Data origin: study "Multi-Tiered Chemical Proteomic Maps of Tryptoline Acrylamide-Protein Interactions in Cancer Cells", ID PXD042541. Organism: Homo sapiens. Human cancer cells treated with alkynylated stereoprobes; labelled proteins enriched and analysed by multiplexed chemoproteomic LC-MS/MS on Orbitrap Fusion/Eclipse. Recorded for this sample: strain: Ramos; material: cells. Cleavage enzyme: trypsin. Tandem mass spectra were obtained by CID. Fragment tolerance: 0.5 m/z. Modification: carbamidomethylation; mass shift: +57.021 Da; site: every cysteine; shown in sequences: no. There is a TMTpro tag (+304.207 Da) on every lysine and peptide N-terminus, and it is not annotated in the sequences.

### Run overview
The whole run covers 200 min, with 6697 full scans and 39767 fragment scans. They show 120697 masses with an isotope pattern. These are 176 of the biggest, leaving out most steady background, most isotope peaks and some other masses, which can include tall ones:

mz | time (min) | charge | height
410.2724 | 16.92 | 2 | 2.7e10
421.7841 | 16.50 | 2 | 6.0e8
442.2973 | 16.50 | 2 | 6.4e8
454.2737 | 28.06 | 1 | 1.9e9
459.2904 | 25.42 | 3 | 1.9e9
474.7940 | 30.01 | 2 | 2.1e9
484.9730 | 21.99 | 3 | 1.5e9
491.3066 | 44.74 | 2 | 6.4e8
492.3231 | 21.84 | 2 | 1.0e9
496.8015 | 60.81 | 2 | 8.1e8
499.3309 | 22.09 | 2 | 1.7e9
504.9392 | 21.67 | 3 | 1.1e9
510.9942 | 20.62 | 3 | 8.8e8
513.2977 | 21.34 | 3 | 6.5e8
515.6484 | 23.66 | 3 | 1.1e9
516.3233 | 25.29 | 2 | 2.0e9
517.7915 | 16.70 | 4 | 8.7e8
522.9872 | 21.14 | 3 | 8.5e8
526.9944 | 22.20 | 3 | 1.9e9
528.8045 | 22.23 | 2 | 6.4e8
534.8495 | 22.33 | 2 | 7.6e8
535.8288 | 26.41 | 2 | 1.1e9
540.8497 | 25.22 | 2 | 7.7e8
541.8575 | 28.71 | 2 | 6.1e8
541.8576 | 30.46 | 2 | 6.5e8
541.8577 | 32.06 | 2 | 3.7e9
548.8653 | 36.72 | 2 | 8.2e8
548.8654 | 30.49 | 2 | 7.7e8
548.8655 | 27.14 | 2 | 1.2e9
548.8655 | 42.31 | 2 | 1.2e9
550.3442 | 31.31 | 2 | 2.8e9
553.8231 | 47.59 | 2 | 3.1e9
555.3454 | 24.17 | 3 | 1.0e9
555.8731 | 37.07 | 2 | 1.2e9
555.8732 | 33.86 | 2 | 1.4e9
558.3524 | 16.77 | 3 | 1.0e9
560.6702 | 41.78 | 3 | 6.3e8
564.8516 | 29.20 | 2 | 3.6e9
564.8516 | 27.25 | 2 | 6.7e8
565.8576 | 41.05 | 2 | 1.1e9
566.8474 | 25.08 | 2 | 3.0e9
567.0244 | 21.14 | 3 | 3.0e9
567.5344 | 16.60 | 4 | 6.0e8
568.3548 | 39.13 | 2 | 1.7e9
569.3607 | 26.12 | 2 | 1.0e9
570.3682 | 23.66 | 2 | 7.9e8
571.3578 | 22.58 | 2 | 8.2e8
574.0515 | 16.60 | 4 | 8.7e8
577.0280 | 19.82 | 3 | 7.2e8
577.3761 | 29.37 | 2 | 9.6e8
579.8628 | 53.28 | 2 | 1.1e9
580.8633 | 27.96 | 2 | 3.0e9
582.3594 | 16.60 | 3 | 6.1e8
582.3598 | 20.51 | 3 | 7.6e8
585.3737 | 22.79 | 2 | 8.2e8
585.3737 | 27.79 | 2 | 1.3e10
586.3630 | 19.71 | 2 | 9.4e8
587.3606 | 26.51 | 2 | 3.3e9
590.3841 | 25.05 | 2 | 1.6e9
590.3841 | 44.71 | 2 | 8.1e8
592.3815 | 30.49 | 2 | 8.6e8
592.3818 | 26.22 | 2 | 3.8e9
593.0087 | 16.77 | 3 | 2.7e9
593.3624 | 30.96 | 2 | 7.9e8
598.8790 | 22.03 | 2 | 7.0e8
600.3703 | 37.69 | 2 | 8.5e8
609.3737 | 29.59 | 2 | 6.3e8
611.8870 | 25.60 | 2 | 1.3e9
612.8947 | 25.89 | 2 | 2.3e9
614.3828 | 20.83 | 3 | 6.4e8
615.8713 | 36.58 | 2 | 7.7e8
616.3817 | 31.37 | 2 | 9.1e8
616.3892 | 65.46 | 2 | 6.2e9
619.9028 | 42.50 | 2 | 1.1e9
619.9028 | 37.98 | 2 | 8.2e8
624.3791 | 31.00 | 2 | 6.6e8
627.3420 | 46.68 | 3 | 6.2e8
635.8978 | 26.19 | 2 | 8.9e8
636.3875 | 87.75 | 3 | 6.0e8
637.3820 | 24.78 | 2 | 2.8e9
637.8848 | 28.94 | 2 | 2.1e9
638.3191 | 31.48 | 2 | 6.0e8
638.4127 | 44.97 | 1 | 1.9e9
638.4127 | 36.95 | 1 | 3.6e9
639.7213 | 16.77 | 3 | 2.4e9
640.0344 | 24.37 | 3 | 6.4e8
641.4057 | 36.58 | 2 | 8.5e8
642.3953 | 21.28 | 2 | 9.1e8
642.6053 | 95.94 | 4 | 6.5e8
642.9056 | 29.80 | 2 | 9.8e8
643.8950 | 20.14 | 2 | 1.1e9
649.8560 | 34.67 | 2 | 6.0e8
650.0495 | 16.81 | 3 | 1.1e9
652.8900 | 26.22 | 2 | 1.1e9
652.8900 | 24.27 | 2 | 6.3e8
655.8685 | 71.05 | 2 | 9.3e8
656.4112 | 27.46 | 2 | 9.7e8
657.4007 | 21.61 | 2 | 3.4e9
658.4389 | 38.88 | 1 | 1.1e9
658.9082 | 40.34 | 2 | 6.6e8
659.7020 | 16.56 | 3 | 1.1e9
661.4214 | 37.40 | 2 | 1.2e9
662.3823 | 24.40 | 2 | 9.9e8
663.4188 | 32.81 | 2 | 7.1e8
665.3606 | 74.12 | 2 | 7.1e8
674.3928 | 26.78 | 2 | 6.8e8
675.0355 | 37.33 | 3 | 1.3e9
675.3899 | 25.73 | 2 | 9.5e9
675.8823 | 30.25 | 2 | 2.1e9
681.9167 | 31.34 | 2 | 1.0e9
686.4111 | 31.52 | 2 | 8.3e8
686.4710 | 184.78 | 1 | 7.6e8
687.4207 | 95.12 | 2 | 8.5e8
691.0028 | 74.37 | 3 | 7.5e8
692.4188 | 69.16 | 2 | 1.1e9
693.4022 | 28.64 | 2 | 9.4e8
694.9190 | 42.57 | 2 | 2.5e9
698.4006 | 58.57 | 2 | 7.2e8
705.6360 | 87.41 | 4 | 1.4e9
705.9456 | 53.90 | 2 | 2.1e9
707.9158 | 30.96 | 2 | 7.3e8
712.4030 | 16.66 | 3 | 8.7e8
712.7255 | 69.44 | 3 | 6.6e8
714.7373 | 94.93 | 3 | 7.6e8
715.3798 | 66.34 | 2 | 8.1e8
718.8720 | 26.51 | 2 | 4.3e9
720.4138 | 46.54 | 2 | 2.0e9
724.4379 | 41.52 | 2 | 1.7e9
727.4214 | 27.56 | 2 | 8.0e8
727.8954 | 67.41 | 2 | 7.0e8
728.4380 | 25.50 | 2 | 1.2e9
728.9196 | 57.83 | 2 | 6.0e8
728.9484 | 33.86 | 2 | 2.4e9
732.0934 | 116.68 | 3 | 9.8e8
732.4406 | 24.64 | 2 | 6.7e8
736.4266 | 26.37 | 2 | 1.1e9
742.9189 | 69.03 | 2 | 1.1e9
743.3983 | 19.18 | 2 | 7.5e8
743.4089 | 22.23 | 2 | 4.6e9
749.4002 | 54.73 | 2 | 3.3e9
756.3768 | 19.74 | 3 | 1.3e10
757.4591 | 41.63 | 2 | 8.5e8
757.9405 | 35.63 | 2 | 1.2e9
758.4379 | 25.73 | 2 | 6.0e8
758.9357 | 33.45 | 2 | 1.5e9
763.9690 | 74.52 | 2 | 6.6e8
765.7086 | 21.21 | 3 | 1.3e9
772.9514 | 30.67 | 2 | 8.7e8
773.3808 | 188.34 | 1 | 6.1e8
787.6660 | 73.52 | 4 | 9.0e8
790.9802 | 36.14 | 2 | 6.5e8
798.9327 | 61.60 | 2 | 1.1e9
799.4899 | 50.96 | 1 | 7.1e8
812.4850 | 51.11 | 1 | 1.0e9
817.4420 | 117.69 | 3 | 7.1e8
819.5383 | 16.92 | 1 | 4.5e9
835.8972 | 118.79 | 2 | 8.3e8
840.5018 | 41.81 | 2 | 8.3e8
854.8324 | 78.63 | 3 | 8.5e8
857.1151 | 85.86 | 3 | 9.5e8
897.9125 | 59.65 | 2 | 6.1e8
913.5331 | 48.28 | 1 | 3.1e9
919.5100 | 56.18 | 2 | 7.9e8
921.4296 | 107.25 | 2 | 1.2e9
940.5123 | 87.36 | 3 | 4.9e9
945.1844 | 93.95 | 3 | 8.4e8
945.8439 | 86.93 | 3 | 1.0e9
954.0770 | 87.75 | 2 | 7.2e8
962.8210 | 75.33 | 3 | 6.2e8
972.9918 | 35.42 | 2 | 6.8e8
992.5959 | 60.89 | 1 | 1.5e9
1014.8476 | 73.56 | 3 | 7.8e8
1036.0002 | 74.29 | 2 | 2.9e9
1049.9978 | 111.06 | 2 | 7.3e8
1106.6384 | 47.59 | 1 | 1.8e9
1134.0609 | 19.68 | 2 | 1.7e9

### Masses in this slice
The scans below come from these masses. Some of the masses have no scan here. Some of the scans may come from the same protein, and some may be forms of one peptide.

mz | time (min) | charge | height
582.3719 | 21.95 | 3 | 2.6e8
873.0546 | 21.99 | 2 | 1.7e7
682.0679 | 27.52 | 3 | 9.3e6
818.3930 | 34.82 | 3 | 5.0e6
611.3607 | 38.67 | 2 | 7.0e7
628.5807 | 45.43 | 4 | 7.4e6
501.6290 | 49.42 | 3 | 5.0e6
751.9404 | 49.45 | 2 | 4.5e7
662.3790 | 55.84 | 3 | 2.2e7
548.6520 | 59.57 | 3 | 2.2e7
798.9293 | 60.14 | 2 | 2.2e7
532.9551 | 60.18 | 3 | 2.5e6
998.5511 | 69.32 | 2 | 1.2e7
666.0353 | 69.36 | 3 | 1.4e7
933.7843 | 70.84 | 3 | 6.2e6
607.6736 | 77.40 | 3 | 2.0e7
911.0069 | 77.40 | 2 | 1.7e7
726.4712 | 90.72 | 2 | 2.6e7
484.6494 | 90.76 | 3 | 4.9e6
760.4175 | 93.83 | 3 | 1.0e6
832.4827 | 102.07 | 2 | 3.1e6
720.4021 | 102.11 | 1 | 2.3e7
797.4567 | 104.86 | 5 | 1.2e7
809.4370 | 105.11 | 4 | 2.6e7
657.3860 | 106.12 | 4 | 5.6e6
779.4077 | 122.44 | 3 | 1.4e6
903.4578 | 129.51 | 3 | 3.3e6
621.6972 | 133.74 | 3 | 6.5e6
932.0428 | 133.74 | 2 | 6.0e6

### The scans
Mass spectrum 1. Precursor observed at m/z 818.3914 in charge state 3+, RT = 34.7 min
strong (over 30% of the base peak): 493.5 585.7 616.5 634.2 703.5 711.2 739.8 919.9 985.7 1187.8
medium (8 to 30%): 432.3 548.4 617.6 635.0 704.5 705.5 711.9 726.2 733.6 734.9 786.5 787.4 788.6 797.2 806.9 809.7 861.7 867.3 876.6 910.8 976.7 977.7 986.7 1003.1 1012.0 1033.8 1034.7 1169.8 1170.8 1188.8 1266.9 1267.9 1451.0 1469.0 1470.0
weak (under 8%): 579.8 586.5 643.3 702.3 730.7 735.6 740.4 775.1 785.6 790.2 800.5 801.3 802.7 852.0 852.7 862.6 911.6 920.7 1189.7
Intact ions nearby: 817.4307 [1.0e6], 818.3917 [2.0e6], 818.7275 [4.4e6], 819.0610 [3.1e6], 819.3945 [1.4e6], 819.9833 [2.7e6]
First choice: GWGQQDGPGPPSPGQSPSPCR [0.99]
Protein: Capping protein, Arp2/3 and myosin-I linker protein 2 (CARMIL2, Q6F5E8)
Fragment annotation:
432.3: y3
616.5: y5
703.5: y6
985.7: y9
493.5: y9++
1169.8: y11
585.7: y11++
634.2: y12++
711.2: y14++
739.8: y15++
797.2: y16++
548.4: b2
733.6: b4
861.7: b5
976.7: b6
1033.8: b7
1187.8: b9
643.3: b10++
1469.0: b12
919.9: b16++
730.7: y15-H2O++
726.2: b12-H2O++
867.3: b15-H2O++
910.8: b16-H2O++
1266.9: y12 or b10-H2O
617.6: y5 isotope
704.5: y6 isotope
862.6: b5 isotope
977.7: b6 isotope
986.7: y9 isotope
1034.7: b7 isotope
1188.8: b9 isotope
1470.0: b12 isotope

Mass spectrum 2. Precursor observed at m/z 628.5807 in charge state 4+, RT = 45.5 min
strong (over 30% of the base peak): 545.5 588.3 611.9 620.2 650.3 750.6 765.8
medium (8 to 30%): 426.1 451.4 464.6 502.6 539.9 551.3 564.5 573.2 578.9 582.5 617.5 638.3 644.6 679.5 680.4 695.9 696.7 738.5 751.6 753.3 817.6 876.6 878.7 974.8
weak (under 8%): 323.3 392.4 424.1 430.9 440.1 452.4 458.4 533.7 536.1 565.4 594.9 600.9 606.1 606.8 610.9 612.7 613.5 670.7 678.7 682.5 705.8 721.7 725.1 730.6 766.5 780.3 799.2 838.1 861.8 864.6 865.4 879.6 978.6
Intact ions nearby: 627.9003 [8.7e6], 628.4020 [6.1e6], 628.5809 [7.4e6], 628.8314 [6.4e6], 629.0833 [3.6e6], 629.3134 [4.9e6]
First choice: no peptide assigned

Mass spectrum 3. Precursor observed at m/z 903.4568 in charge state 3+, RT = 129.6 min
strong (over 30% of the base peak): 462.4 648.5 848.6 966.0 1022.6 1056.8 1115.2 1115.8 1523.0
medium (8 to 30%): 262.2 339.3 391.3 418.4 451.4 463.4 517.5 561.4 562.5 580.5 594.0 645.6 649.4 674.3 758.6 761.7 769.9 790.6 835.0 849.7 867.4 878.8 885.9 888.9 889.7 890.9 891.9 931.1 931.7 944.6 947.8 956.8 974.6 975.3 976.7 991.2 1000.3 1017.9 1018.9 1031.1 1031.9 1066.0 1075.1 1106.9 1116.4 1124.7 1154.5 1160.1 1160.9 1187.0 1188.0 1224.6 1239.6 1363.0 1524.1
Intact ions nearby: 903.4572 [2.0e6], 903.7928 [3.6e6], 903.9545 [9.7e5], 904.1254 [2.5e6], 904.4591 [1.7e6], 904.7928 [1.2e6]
First choice: IVQLMQDDDCPLQSLSVAESR [0.99]
Protein: Capping protein, Arp2/3 and myosin-I linker protein 2 (CARMIL2, Q6F5E8)
Fragment annotation:
262.2: y2
391.3: y3
462.4: y4
561.4: y5
648.5: y6
761.7: y7
848.6: y8
976.7: y9
1187.0: y11
594.0: y11++
674.3: y12++
418.4: b1
517.5: b2
645.6: b3
758.6: b4
889.7: b5
1017.9: b6
1523.0: b10
867.4: b12++
931.1: b13++
974.6: b14++
1031.1: b15++
1115.2: b17-H2O++
463.4: y4 isotope
649.4: y6 isotope
849.7: y8 isotope
890.9: b5 isotope
1018.9: b6 isotope
1188.0: y11 isotope
1524.1: b10 isotope

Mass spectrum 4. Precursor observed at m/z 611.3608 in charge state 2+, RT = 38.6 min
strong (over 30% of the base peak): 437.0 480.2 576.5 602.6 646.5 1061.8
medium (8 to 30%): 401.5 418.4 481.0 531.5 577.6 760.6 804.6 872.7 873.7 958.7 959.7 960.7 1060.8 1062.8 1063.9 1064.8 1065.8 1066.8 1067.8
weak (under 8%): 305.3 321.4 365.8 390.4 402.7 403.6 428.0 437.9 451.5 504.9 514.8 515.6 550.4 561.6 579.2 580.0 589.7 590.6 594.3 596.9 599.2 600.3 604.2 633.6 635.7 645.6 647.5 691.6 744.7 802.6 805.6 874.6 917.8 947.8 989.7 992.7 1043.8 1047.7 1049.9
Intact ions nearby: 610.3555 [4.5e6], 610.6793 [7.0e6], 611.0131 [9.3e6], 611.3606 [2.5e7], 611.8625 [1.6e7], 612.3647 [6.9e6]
First choice: LIDNISSR [0.99]
Protein: Small ribosomal subunit protein mS27 (MRPS27, Q92552)
Fragment annotation:
576.5: y5
691.6: y6
804.6: y7
418.4: b1
531.5: b2
646.5: b3
760.6: b4
873.7: b5
960.7: b6
1047.7: b7
390.4: a1
602.6: parent-H2O++
577.6: y5 isotope
647.5: b3 isotope
805.6: y7 isotope
874.6: b5 isotope

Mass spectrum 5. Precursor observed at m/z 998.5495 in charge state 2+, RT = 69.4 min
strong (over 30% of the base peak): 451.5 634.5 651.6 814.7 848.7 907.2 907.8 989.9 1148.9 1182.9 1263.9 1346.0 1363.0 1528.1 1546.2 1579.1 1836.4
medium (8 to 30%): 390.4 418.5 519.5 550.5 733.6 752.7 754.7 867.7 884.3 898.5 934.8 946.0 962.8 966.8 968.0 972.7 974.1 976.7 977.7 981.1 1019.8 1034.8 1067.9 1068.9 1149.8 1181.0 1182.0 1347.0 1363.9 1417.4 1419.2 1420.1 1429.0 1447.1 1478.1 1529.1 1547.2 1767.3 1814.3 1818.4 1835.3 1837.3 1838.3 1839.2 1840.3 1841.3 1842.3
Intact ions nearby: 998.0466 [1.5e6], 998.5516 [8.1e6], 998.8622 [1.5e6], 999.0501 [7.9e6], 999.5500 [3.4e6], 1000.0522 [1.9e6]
First choice: ITDVDNGYYTVK [0.99]
Protein: Zinc finger CCCH-type with G patch domain-containing protein (ZGPAT, Q8N5A5)
Fragment annotation:
451.5: y1
550.5: y2
651.6: y3
814.7: y4
1034.8: y6
1148.9: y7
1263.9: y8
1363.0: y9
1478.1: y10
1579.1: y11
418.5: b1
519.5: b2
634.5: b3
733.6: b4
848.7: b5
962.8: b6
1019.8: b7
1182.9: b8
1346.0: b9
1447.1: b10
1546.2: b11
1429.0: b10-H2O
390.4: a1
989.9: parent-H2O++
1149.8: y7 isotope
1347.0: b9 isotope
1363.9: y9 isotope
1547.2: b11 isotope

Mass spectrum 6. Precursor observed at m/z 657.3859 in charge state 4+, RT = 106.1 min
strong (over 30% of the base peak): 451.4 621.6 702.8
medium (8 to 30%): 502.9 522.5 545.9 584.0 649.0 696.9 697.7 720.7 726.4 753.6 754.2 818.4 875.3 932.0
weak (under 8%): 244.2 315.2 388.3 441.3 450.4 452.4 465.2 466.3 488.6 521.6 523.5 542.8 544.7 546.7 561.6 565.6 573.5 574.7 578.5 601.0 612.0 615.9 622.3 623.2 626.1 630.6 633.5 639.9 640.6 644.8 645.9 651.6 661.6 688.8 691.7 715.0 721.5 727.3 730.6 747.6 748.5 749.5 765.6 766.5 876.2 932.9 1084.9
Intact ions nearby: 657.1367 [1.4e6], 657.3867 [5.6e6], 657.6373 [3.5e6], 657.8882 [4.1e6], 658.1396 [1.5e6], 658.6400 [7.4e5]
First choice: KAEALEAAIENLNEAK [0.99]
Protein: Anaphase-promoting complex subunit 5 (ANAPC5, Q9UJX4)
Fragment annotation:
451.4: y1
522.5: y2
651.6: y3
765.6: y4
626.1: b6++
696.9: b8++
818.4: b10++
875.3: b11++
932.0: b12++
748.5: y4-NH3
753.6: y11++ or b9++
452.4: y1 isotope
523.5: y2 isotope
749.5: y4-NH3 isotope
766.5: y4 isotope

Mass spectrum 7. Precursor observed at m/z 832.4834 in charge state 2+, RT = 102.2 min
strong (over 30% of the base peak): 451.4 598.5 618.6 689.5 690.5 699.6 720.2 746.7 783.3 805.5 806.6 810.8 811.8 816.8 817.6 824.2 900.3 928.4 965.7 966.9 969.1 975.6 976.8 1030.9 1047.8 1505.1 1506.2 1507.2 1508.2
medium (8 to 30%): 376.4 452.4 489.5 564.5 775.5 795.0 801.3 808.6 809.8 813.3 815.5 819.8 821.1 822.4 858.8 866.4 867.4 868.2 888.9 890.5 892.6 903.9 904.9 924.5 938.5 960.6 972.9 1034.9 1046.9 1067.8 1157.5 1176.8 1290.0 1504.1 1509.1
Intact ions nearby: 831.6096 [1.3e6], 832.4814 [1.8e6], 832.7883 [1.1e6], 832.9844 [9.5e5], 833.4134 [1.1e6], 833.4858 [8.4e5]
First choice: ALEAFETFK [0.99]
Protein: Sorbitol dehydrogenase (SORD, Q00796)
Fragment annotation:
451.4: y1
598.5: y2
699.6: y3
975.6: y5
376.4: b1
489.5: b2
618.6: b3
689.5: b4
965.7: b6
808.6: a5
452.4: y1 isotope

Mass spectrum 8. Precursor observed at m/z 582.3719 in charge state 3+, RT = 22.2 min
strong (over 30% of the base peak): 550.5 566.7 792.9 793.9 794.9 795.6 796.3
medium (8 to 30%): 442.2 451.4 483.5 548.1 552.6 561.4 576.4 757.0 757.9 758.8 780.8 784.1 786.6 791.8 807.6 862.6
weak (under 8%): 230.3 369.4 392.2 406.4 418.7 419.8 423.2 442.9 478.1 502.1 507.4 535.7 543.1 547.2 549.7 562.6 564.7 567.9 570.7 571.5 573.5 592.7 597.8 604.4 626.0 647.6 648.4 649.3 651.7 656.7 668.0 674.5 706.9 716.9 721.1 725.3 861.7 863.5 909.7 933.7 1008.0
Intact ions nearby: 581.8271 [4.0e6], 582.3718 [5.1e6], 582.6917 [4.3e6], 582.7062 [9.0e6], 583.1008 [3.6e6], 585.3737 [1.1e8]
First choice: KVEEVTK [0.90]
Protein: Nuclear pore glycoprotein p62 (NUP62, P37198)
Fragment annotation:
451.4: y1
552.6: y2
651.7: y3
780.8: y4
909.7: y5
483.5: b3++
548.1: b4++

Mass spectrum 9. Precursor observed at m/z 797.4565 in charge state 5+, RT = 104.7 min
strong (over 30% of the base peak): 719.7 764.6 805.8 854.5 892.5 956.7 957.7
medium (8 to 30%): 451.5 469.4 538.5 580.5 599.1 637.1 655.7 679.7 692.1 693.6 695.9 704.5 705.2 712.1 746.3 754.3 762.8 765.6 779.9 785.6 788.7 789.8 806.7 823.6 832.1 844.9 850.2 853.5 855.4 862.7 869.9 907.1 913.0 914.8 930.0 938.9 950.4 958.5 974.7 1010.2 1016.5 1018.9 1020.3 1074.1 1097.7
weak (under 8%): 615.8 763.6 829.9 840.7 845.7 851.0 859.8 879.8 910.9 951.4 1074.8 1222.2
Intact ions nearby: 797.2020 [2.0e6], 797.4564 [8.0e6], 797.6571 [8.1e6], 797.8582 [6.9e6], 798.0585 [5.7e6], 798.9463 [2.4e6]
First choice: KSLPEEDVAEIQHAEEFLIKPESK [0.99]
Protein: H/ACA ribonucleoprotein complex subunit DKC1 (DKC1, O60832)
Fragment annotation:
451.5: y1
538.5: y2
764.6: y4
599.1: y5++
655.7: y6++
712.1: y7++
785.6: y8++
850.2: y9++
1018.9: y12++
679.7: y12+++
859.8: y17+++
469.4: b3++
704.5: b7++
974.7: b12++
719.7: b14+++
805.8: b16+++
892.5: b18+++
854.5: b17+++ or b10++
765.6: y4 isotope

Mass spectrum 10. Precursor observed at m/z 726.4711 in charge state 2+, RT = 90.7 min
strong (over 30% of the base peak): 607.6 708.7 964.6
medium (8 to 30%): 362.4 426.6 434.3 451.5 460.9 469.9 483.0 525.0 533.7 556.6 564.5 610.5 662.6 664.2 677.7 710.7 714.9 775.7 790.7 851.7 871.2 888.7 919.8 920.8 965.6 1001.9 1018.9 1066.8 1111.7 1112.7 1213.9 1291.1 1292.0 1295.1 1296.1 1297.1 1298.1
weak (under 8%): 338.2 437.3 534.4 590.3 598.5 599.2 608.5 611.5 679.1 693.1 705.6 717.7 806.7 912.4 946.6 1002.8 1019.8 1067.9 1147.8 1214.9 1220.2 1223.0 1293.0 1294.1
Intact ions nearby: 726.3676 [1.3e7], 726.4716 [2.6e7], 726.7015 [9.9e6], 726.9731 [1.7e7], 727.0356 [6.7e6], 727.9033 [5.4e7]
First choice: EVELLLK [0.98]
Protein: Capping protein, Arp2/3 and myosin-I linker protein 2 (CARMIL2, Q6F5E8)
Fragment annotation:
451.5: y1
564.5: y2
677.7: y3
790.7: y4
919.8: y5
1018.9: y6
434.3: b1
662.6: b3
775.7: b4
888.7: b5
1001.9: b6 or y6-NH3
717.7: parent-H2O++
1019.8: y6 isotope

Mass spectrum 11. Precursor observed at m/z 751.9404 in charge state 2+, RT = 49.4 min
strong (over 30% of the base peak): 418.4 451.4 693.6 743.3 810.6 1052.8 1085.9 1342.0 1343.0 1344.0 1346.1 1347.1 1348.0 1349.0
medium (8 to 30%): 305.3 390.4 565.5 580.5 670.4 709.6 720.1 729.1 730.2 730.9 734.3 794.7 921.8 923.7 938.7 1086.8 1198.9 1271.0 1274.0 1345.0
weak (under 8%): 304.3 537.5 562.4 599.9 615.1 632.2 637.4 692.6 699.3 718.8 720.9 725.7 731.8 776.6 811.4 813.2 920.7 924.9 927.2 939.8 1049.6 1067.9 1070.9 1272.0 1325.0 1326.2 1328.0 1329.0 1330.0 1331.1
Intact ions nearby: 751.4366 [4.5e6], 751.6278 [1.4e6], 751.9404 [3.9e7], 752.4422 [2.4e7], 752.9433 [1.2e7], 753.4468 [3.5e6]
First choice: LFQTEEK [0.95]
Protein: Zinc finger CCCH-type with G patch domain-containing protein (ZGPAT, Q8N5A5) (or a close relative)
Fragment annotation:
451.4: y1
580.5: y2
709.6: y3
810.6: y4
938.7: y5
1085.9: y6
418.4: b1
565.5: b2
693.6: b3
794.7: b4
923.7: b5
1052.8: b6
562.4: y2-H2O
692.6: y3-NH3
920.7: y5-H2O
1067.9: y6-H2O
776.6: b4-H2O
390.4: a1
537.5: a2
743.3: parent-H2O++
924.9: b5 isotope
939.8: y5 isotope
1086.8: y6 isotope

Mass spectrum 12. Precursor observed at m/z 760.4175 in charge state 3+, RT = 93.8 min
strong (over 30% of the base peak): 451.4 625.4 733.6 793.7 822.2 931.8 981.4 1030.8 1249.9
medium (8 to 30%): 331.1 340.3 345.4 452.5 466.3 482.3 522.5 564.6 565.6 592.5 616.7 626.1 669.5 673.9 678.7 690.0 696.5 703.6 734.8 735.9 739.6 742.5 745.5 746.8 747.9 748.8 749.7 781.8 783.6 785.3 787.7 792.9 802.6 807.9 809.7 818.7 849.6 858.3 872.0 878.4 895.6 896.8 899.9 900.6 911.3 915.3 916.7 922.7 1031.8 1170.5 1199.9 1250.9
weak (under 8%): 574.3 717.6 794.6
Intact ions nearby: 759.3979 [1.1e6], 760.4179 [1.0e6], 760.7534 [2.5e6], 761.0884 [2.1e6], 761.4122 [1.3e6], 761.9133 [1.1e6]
First choice: TWPLEVPETEPTLGHLR [0.99]
Protein: F-box only protein 7 (FBXO7, Q9Y3I1)
Fragment annotation:
482.3: y4
696.5: y6
793.7: y7
922.7: y8
1249.9: y11
625.4: y11++
739.6: y13++
592.5: b2
802.6: b4
931.8: b5
1030.8: b6
792.9: b11++
899.9: b13++
678.7: y6-H2O
574.3: b2-H2O
564.6: a2 or b7++
794.6: y7 isotope
1031.8: b6 isotope
1250.9: y11 isotope

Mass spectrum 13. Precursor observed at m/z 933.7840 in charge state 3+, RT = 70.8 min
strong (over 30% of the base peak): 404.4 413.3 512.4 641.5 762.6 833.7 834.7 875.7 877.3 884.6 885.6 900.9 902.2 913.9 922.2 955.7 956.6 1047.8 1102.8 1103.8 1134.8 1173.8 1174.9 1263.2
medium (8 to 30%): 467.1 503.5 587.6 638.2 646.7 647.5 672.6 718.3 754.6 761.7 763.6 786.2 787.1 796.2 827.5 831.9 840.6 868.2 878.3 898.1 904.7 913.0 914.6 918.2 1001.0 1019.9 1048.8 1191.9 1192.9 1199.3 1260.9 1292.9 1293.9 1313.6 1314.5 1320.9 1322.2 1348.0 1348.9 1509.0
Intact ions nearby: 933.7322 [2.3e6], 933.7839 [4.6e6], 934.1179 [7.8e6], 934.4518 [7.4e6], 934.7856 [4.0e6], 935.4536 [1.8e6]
First choice: VVGSDAVDSGTCSSAFAGWEVHTR [0.99]
Protein: Zinc finger CCCH-type with G patch domain-containing protein (ZGPAT, Q8N5A5)
Fragment annotation:
413.3: y3
512.4: y4
641.5: y5
827.5: y6
884.6: y7
955.7: y8
1102.8: y9
1173.8: y10
587.6: y10++
1260.9: y11
1348.0: y12
754.6: y13++
877.3: y16++
1019.9: y19++
404.4: b1
503.5: b2
647.5: b4
762.6: b5
467.1: b7++
1047.8: b8
1134.8: b9
1191.9: b10
1292.9: b11
796.2: y14-H2O++
868.2: y16-H2O++
761.7: b13-H2O++
840.6: b15-H2O++
904.7: a7
833.7: y15++ or b6
763.6: b5 isotope
885.6: y7 isotope
1048.8: b8 isotope
1103.8: y9 isotope
1192.9: b10 isotope
1293.9: b11 isotope

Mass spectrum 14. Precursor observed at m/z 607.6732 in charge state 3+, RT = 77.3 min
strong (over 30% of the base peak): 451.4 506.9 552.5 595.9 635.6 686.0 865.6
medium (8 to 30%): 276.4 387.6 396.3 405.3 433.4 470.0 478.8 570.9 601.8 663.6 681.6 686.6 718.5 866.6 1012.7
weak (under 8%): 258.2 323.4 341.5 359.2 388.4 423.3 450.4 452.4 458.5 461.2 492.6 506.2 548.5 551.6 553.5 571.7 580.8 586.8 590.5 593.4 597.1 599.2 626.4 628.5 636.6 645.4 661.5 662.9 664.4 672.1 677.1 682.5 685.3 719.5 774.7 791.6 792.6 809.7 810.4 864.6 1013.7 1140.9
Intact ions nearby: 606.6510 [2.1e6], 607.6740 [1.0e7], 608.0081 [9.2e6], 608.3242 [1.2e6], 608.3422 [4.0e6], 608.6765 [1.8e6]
First choice: QDLGFFQETK [0.99]
Protein: Antigen peptide transporter 2 (TAP2, Q03519)
Fragment annotation:
451.4: y1
552.5: y2
681.6: y3
809.7: y4
478.8: y5++
548.5: b2
661.5: b3
718.5: b4
865.6: b5
1012.7: b6
506.9: b6++
1140.9: b7
570.9: b7++
635.6: b8++
686.0: b9++
663.6: y3-H2O
791.6: y4-H2O
470.0: y5-H2O++
405.3: y4++ or a1
433.4: b1 or b5++
601.8: parent-H2O+++
452.4: y1 isotope
553.5: y2 isotope
664.4: y3-H2O isotope
682.5: y3 isotope
719.5: b4 isotope
866.6: b5 isotope
1013.7: b6 isotope

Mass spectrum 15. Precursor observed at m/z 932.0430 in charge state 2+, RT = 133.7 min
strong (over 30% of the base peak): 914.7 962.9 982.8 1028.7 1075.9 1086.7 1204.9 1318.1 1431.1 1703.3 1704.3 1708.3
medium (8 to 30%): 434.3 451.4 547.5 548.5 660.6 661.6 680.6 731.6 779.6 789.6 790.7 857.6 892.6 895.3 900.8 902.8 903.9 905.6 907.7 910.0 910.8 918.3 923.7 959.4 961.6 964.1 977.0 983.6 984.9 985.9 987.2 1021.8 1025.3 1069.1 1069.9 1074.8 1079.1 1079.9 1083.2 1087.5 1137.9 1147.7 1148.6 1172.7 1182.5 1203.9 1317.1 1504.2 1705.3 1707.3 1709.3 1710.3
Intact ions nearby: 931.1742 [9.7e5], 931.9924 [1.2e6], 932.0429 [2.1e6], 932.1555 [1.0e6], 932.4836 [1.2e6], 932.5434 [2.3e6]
First choice: ELIELTEASLVSVR [0.90]
Protein: Zinc finger CCCH-type with G patch domain-containing protein (ZGPAT, Q8N5A5)
Fragment annotation:
731.6: y7
961.6: y9
1074.8: y10
434.3: b1
547.5: b2
789.6: b4
902.8: b5
660.6: y6 or b3
1203.9: y11 or b8
790.7: b4 isotope

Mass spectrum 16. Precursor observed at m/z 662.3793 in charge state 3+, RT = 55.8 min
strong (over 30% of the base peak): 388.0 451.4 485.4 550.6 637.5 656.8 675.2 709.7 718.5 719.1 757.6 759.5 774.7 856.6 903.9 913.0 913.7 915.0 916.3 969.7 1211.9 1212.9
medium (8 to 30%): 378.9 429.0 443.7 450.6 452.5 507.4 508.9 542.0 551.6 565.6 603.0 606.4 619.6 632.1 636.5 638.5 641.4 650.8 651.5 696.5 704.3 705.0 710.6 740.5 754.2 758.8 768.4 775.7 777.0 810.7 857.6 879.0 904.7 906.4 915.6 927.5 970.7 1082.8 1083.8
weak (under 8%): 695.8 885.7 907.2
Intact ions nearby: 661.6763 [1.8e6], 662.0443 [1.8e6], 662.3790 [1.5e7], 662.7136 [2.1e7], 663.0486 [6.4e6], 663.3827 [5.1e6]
First choice: SDSYVLLEHSVK [0.99]
Protein: Anaphase-promoting complex subunit 5 (ANAPC5, Q9UJX4)
Fragment annotation:
451.4: y1
550.6: y2
637.5: y3
774.7: y4
388.0: y4++
903.9: y5
508.9: y6++
565.6: y7++
696.5: y9++
507.4: b2
757.6: b4
856.6: b5
969.7: b6
485.4: b6++
1082.8: b7
542.0: b7++
675.2: b9++
718.5: b10++
768.4: b11++
619.6: y3-H2O
885.7: y5-H2O
709.7: b10-H2O++
1211.9: b8 or y8-NH3
656.8: parent-H2O+++
452.5: y1 isotope
551.6: y2 isotope
638.5: y3 isotope
775.7: y4 isotope
857.6: b5 isotope
904.7: y5 isotope
970.7: b6 isotope
1083.8: b7 isotope

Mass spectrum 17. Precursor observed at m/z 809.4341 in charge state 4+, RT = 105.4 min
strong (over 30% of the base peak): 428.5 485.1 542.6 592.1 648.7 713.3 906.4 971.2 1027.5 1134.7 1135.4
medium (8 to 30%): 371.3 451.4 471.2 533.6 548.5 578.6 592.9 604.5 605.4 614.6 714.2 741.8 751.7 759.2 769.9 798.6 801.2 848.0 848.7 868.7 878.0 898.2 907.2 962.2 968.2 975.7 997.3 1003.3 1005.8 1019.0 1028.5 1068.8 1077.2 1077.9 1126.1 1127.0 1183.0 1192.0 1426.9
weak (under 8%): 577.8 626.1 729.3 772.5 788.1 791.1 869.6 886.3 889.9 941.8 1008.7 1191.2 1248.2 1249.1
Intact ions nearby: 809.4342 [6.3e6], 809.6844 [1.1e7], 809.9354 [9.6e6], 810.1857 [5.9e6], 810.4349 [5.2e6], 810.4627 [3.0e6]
First choice: unknown

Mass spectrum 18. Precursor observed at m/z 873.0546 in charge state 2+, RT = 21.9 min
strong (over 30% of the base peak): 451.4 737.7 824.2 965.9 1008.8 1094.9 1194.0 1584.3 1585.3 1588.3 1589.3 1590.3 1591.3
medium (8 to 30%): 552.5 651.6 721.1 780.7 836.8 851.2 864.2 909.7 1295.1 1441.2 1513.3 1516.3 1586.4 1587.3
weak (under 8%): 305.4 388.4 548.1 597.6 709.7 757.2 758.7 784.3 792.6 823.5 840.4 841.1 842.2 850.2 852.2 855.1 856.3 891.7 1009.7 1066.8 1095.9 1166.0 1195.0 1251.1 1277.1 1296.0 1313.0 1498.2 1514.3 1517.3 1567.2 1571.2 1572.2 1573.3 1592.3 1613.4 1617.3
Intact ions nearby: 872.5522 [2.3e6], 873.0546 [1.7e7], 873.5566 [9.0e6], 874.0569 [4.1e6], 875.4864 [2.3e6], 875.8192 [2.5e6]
Same neutral mass as scan 8, in a different charge state and at about the same time. The peaks in common include scan 8's y1, y2, y3, y4 and y5.
First choice: KVEEVTK [0.99]
Protein: Nuclear pore glycoprotein p62 (NUP62, P37198)
Fragment annotation:
451.4: y1
552.5: y2
651.6: y3
780.7: y4
909.7: y5
1008.8: y6
737.7: b1
836.8: b2
965.9: b3
1094.9: b4
1194.0: b5
597.6: b5++
1295.1: b6
891.7: y5-H2O
1277.1: b6-H2O
709.7: a1
1066.8: a4
1166.0: a5
864.2: parent-H2O++
1009.7: y6 isotope
1095.9: b4 isotope
1195.0: b5 isotope
1296.0: b6 isotope

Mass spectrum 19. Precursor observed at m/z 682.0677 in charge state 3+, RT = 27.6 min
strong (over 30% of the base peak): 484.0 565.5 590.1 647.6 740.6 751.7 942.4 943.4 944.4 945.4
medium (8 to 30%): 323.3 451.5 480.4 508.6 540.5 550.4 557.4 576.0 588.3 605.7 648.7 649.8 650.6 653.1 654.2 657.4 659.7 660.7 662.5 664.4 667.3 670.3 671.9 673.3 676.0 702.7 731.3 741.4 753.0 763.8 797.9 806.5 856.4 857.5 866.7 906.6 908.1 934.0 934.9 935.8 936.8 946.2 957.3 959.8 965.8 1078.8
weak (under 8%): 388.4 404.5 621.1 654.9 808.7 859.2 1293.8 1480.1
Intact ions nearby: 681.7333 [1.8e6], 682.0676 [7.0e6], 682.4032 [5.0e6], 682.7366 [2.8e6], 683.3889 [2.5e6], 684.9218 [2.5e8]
First choice: KNDLVDADNK [0.99]
Protein: Eukaryotic translation initiation factor 2D (EIF2D, P41214)
Fragment annotation:
451.5: y1
565.5: y2
751.7: y4
866.7: y5
965.8: y6
1078.8: y7
590.1: b5++
1293.8: b6
647.6: b6++
1480.1: b8
740.6: b8++
797.9: b9++
662.5: y3-H2O

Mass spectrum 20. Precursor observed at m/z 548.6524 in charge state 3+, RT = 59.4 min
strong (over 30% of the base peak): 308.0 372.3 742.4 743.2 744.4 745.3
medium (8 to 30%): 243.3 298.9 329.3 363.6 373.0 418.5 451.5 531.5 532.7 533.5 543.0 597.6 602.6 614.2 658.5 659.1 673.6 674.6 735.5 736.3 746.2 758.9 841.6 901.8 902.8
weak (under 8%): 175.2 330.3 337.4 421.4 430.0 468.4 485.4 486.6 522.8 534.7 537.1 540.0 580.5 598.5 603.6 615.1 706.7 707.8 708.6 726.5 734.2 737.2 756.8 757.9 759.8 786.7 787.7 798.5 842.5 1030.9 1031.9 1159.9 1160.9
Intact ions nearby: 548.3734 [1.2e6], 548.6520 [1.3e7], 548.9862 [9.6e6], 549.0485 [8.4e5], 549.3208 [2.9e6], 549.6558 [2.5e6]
First choice: LLAALDEERPGR [0.99]
Protein: Zinc finger CCCH-type with G patch domain-containing protein (ZGPAT, Q8N5A5)
Fragment annotation:
175.2: y1
329.3: y3
485.4: y4
243.3: y4++
308.0: y5++
372.3: y6++
430.0: y7++
614.2: y11++
418.5: b1
531.5: b2
602.6: b3
673.6: b4
786.7: b5
901.8: b6
451.5: b6++
1030.9: b7
1159.9: b8
580.5: b8++
658.5: b9++
735.5: b11++
468.4: y4-NH3
363.6: y6-H2O++
841.6: y7-NH3
543.0: parent-H2O+++
603.6: b3 isotope
674.6: b4 isotope
787.7: b5 isotope
842.5: y7-NH3 isotope
902.8: b6 isotope
1031.9: b7 isotope
1160.9: b8 isotope

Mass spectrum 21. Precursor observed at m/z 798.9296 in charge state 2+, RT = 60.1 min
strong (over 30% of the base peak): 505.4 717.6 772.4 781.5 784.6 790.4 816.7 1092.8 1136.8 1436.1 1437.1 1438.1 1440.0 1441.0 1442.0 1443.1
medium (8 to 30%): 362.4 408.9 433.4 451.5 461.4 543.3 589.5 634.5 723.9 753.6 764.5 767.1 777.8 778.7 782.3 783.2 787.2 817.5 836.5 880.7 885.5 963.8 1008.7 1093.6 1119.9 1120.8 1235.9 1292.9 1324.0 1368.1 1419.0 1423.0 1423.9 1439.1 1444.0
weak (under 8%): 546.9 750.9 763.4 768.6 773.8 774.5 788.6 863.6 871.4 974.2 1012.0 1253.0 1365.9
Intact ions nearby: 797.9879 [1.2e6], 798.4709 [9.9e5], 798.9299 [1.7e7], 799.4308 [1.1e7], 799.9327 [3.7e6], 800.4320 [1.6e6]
First choice: GVQQVFECAVR [0.99]
Protein: Rho-related GTP-binding protein RhoH (RHOH, Q15669)
Fragment annotation:
505.4: y4
634.5: y5
781.5: y6
880.7: y7
1008.7: y8
1136.8: y9
1235.9: y10
362.4: b1
461.4: b2
589.5: b3
717.6: b4
816.7: b5
963.8: b6
1092.8: b7
1253.0: b8
1324.0: b9
1423.0: b10
764.5: y6-NH3
863.6: y7-NH3
433.4: a2
1423.9: b10 isotope

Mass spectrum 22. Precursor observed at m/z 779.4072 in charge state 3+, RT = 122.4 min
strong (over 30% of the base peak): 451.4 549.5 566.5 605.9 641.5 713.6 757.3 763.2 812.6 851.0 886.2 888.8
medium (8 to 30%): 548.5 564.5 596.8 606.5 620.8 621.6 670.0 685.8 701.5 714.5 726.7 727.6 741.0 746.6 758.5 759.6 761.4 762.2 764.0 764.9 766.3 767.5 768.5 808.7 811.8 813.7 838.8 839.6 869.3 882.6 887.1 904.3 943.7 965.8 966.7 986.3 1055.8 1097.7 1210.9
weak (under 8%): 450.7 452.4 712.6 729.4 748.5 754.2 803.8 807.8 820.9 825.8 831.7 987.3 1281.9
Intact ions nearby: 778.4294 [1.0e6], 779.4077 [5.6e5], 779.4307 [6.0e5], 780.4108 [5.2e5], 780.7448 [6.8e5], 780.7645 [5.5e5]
First choice: YGAWDEALAGDVAFDK [0.90]
Protein: Zinc finger protein 516 (ZNF516, Q92618)
Fragment annotation:
451.4: y1
566.5: y2
713.6: y3
1055.8: y7
620.8: y9++
1097.7: b7
605.9: b8++
1281.9: b9
641.5: b9++
670.0: b10++
727.6: b11++
812.6: b13++
886.2: b14++
943.7: b15++
548.5: y2-H2O
803.8: b13-H2O++
549.5: y2-NH3 or b7++
452.4: y1 isotope
714.5: y3 isotope

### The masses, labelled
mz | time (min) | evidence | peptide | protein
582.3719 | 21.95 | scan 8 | KVEEVTK | NUP62
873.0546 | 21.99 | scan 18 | KVEEVTK | NUP62
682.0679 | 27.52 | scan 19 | KNDLVDADNK | EIF2D
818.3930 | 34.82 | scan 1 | GWGQQDGPGPPSPGQSPSPCR | CARMIL2
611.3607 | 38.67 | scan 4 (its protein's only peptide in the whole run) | LIDNISSR | MRPS27 (rests on one peptide)
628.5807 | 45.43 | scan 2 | unlabelled | -
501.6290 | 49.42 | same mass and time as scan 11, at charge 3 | LFQTEEK | ZGPAT (or a close relative)
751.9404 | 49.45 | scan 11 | LFQTEEK | ZGPAT (or a close relative)
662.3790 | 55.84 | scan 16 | SDSYVLLEHSVK | ANAPC5
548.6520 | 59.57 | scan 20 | LLAALDEERPGR | ZGPAT
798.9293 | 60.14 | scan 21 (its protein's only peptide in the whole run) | GVQQVFECAVR | RHOH (rests on one peptide)
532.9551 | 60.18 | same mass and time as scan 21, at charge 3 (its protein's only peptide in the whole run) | GVQQVFECAVR | RHOH (rests on one peptide)
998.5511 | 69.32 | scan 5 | ITDVDNGYYTVK | ZGPAT
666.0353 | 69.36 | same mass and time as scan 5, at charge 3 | ITDVDNGYYTVK | ZGPAT
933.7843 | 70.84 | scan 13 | VVGSDAVDSGTCSSAFAGWEVHTR | ZGPAT
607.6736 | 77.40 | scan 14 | QDLGFFQETK | TAP2
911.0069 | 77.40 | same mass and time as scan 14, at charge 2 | QDLGFFQETK | TAP2
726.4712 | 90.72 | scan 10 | EVELLLK | CARMIL2
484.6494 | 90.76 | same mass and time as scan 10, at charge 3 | EVELLLK | CARMIL2
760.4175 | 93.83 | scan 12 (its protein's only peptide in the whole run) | TWPLEVPETEPTLGHLR | FBXO7 (rests on one peptide)
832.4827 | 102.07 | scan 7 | ALEAFETFK | SORD
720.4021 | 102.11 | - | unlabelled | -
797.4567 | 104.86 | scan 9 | KSLPEEDVAEIQHAEEFLIKPESK | DKC1
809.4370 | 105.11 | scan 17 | unlabelled | -
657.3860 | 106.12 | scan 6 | KAEALEAAIENLNEAK | ANAPC5
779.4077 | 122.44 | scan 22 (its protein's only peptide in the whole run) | YGAWDEALAGDVAFDK | ZNF516 (rests on one peptide)
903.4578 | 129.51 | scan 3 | IVQLMQDDDCPLQSLSVAESR | CARMIL2
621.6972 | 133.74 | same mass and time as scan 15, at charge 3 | ELIELTEASLVSVR | ZGPAT
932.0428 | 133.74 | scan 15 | ELIELTEASLVSVR | ZGPAT

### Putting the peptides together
- Scans 1, 3 and 10: 3 peptides of Capping protein, Arp2/3 and myosin-I linker protein 2 (CARMIL2, Q6F5E8). These scans cover residues 24-30, 573-593 and 1304-1324 of its 1435 residues.
- Scans 5, 11, 13, 15 and 20: 5 peptides of Zinc finger CCCH-type with G patch domain-containing protein (ZGPAT, Q8N5A5). These scans cover residues 45-58, 62-73, 238-249, 311-334 and 459-465 of its 531 residues. 1 of the peptides could also come from a close relative.
- Scans 6 and 16: 2 peptides of Anaphase-promoting complex subunit 5 (ANAPC5, Q9UJX4). These scans cover residues 355-366 and 683-698 of its 755 residues.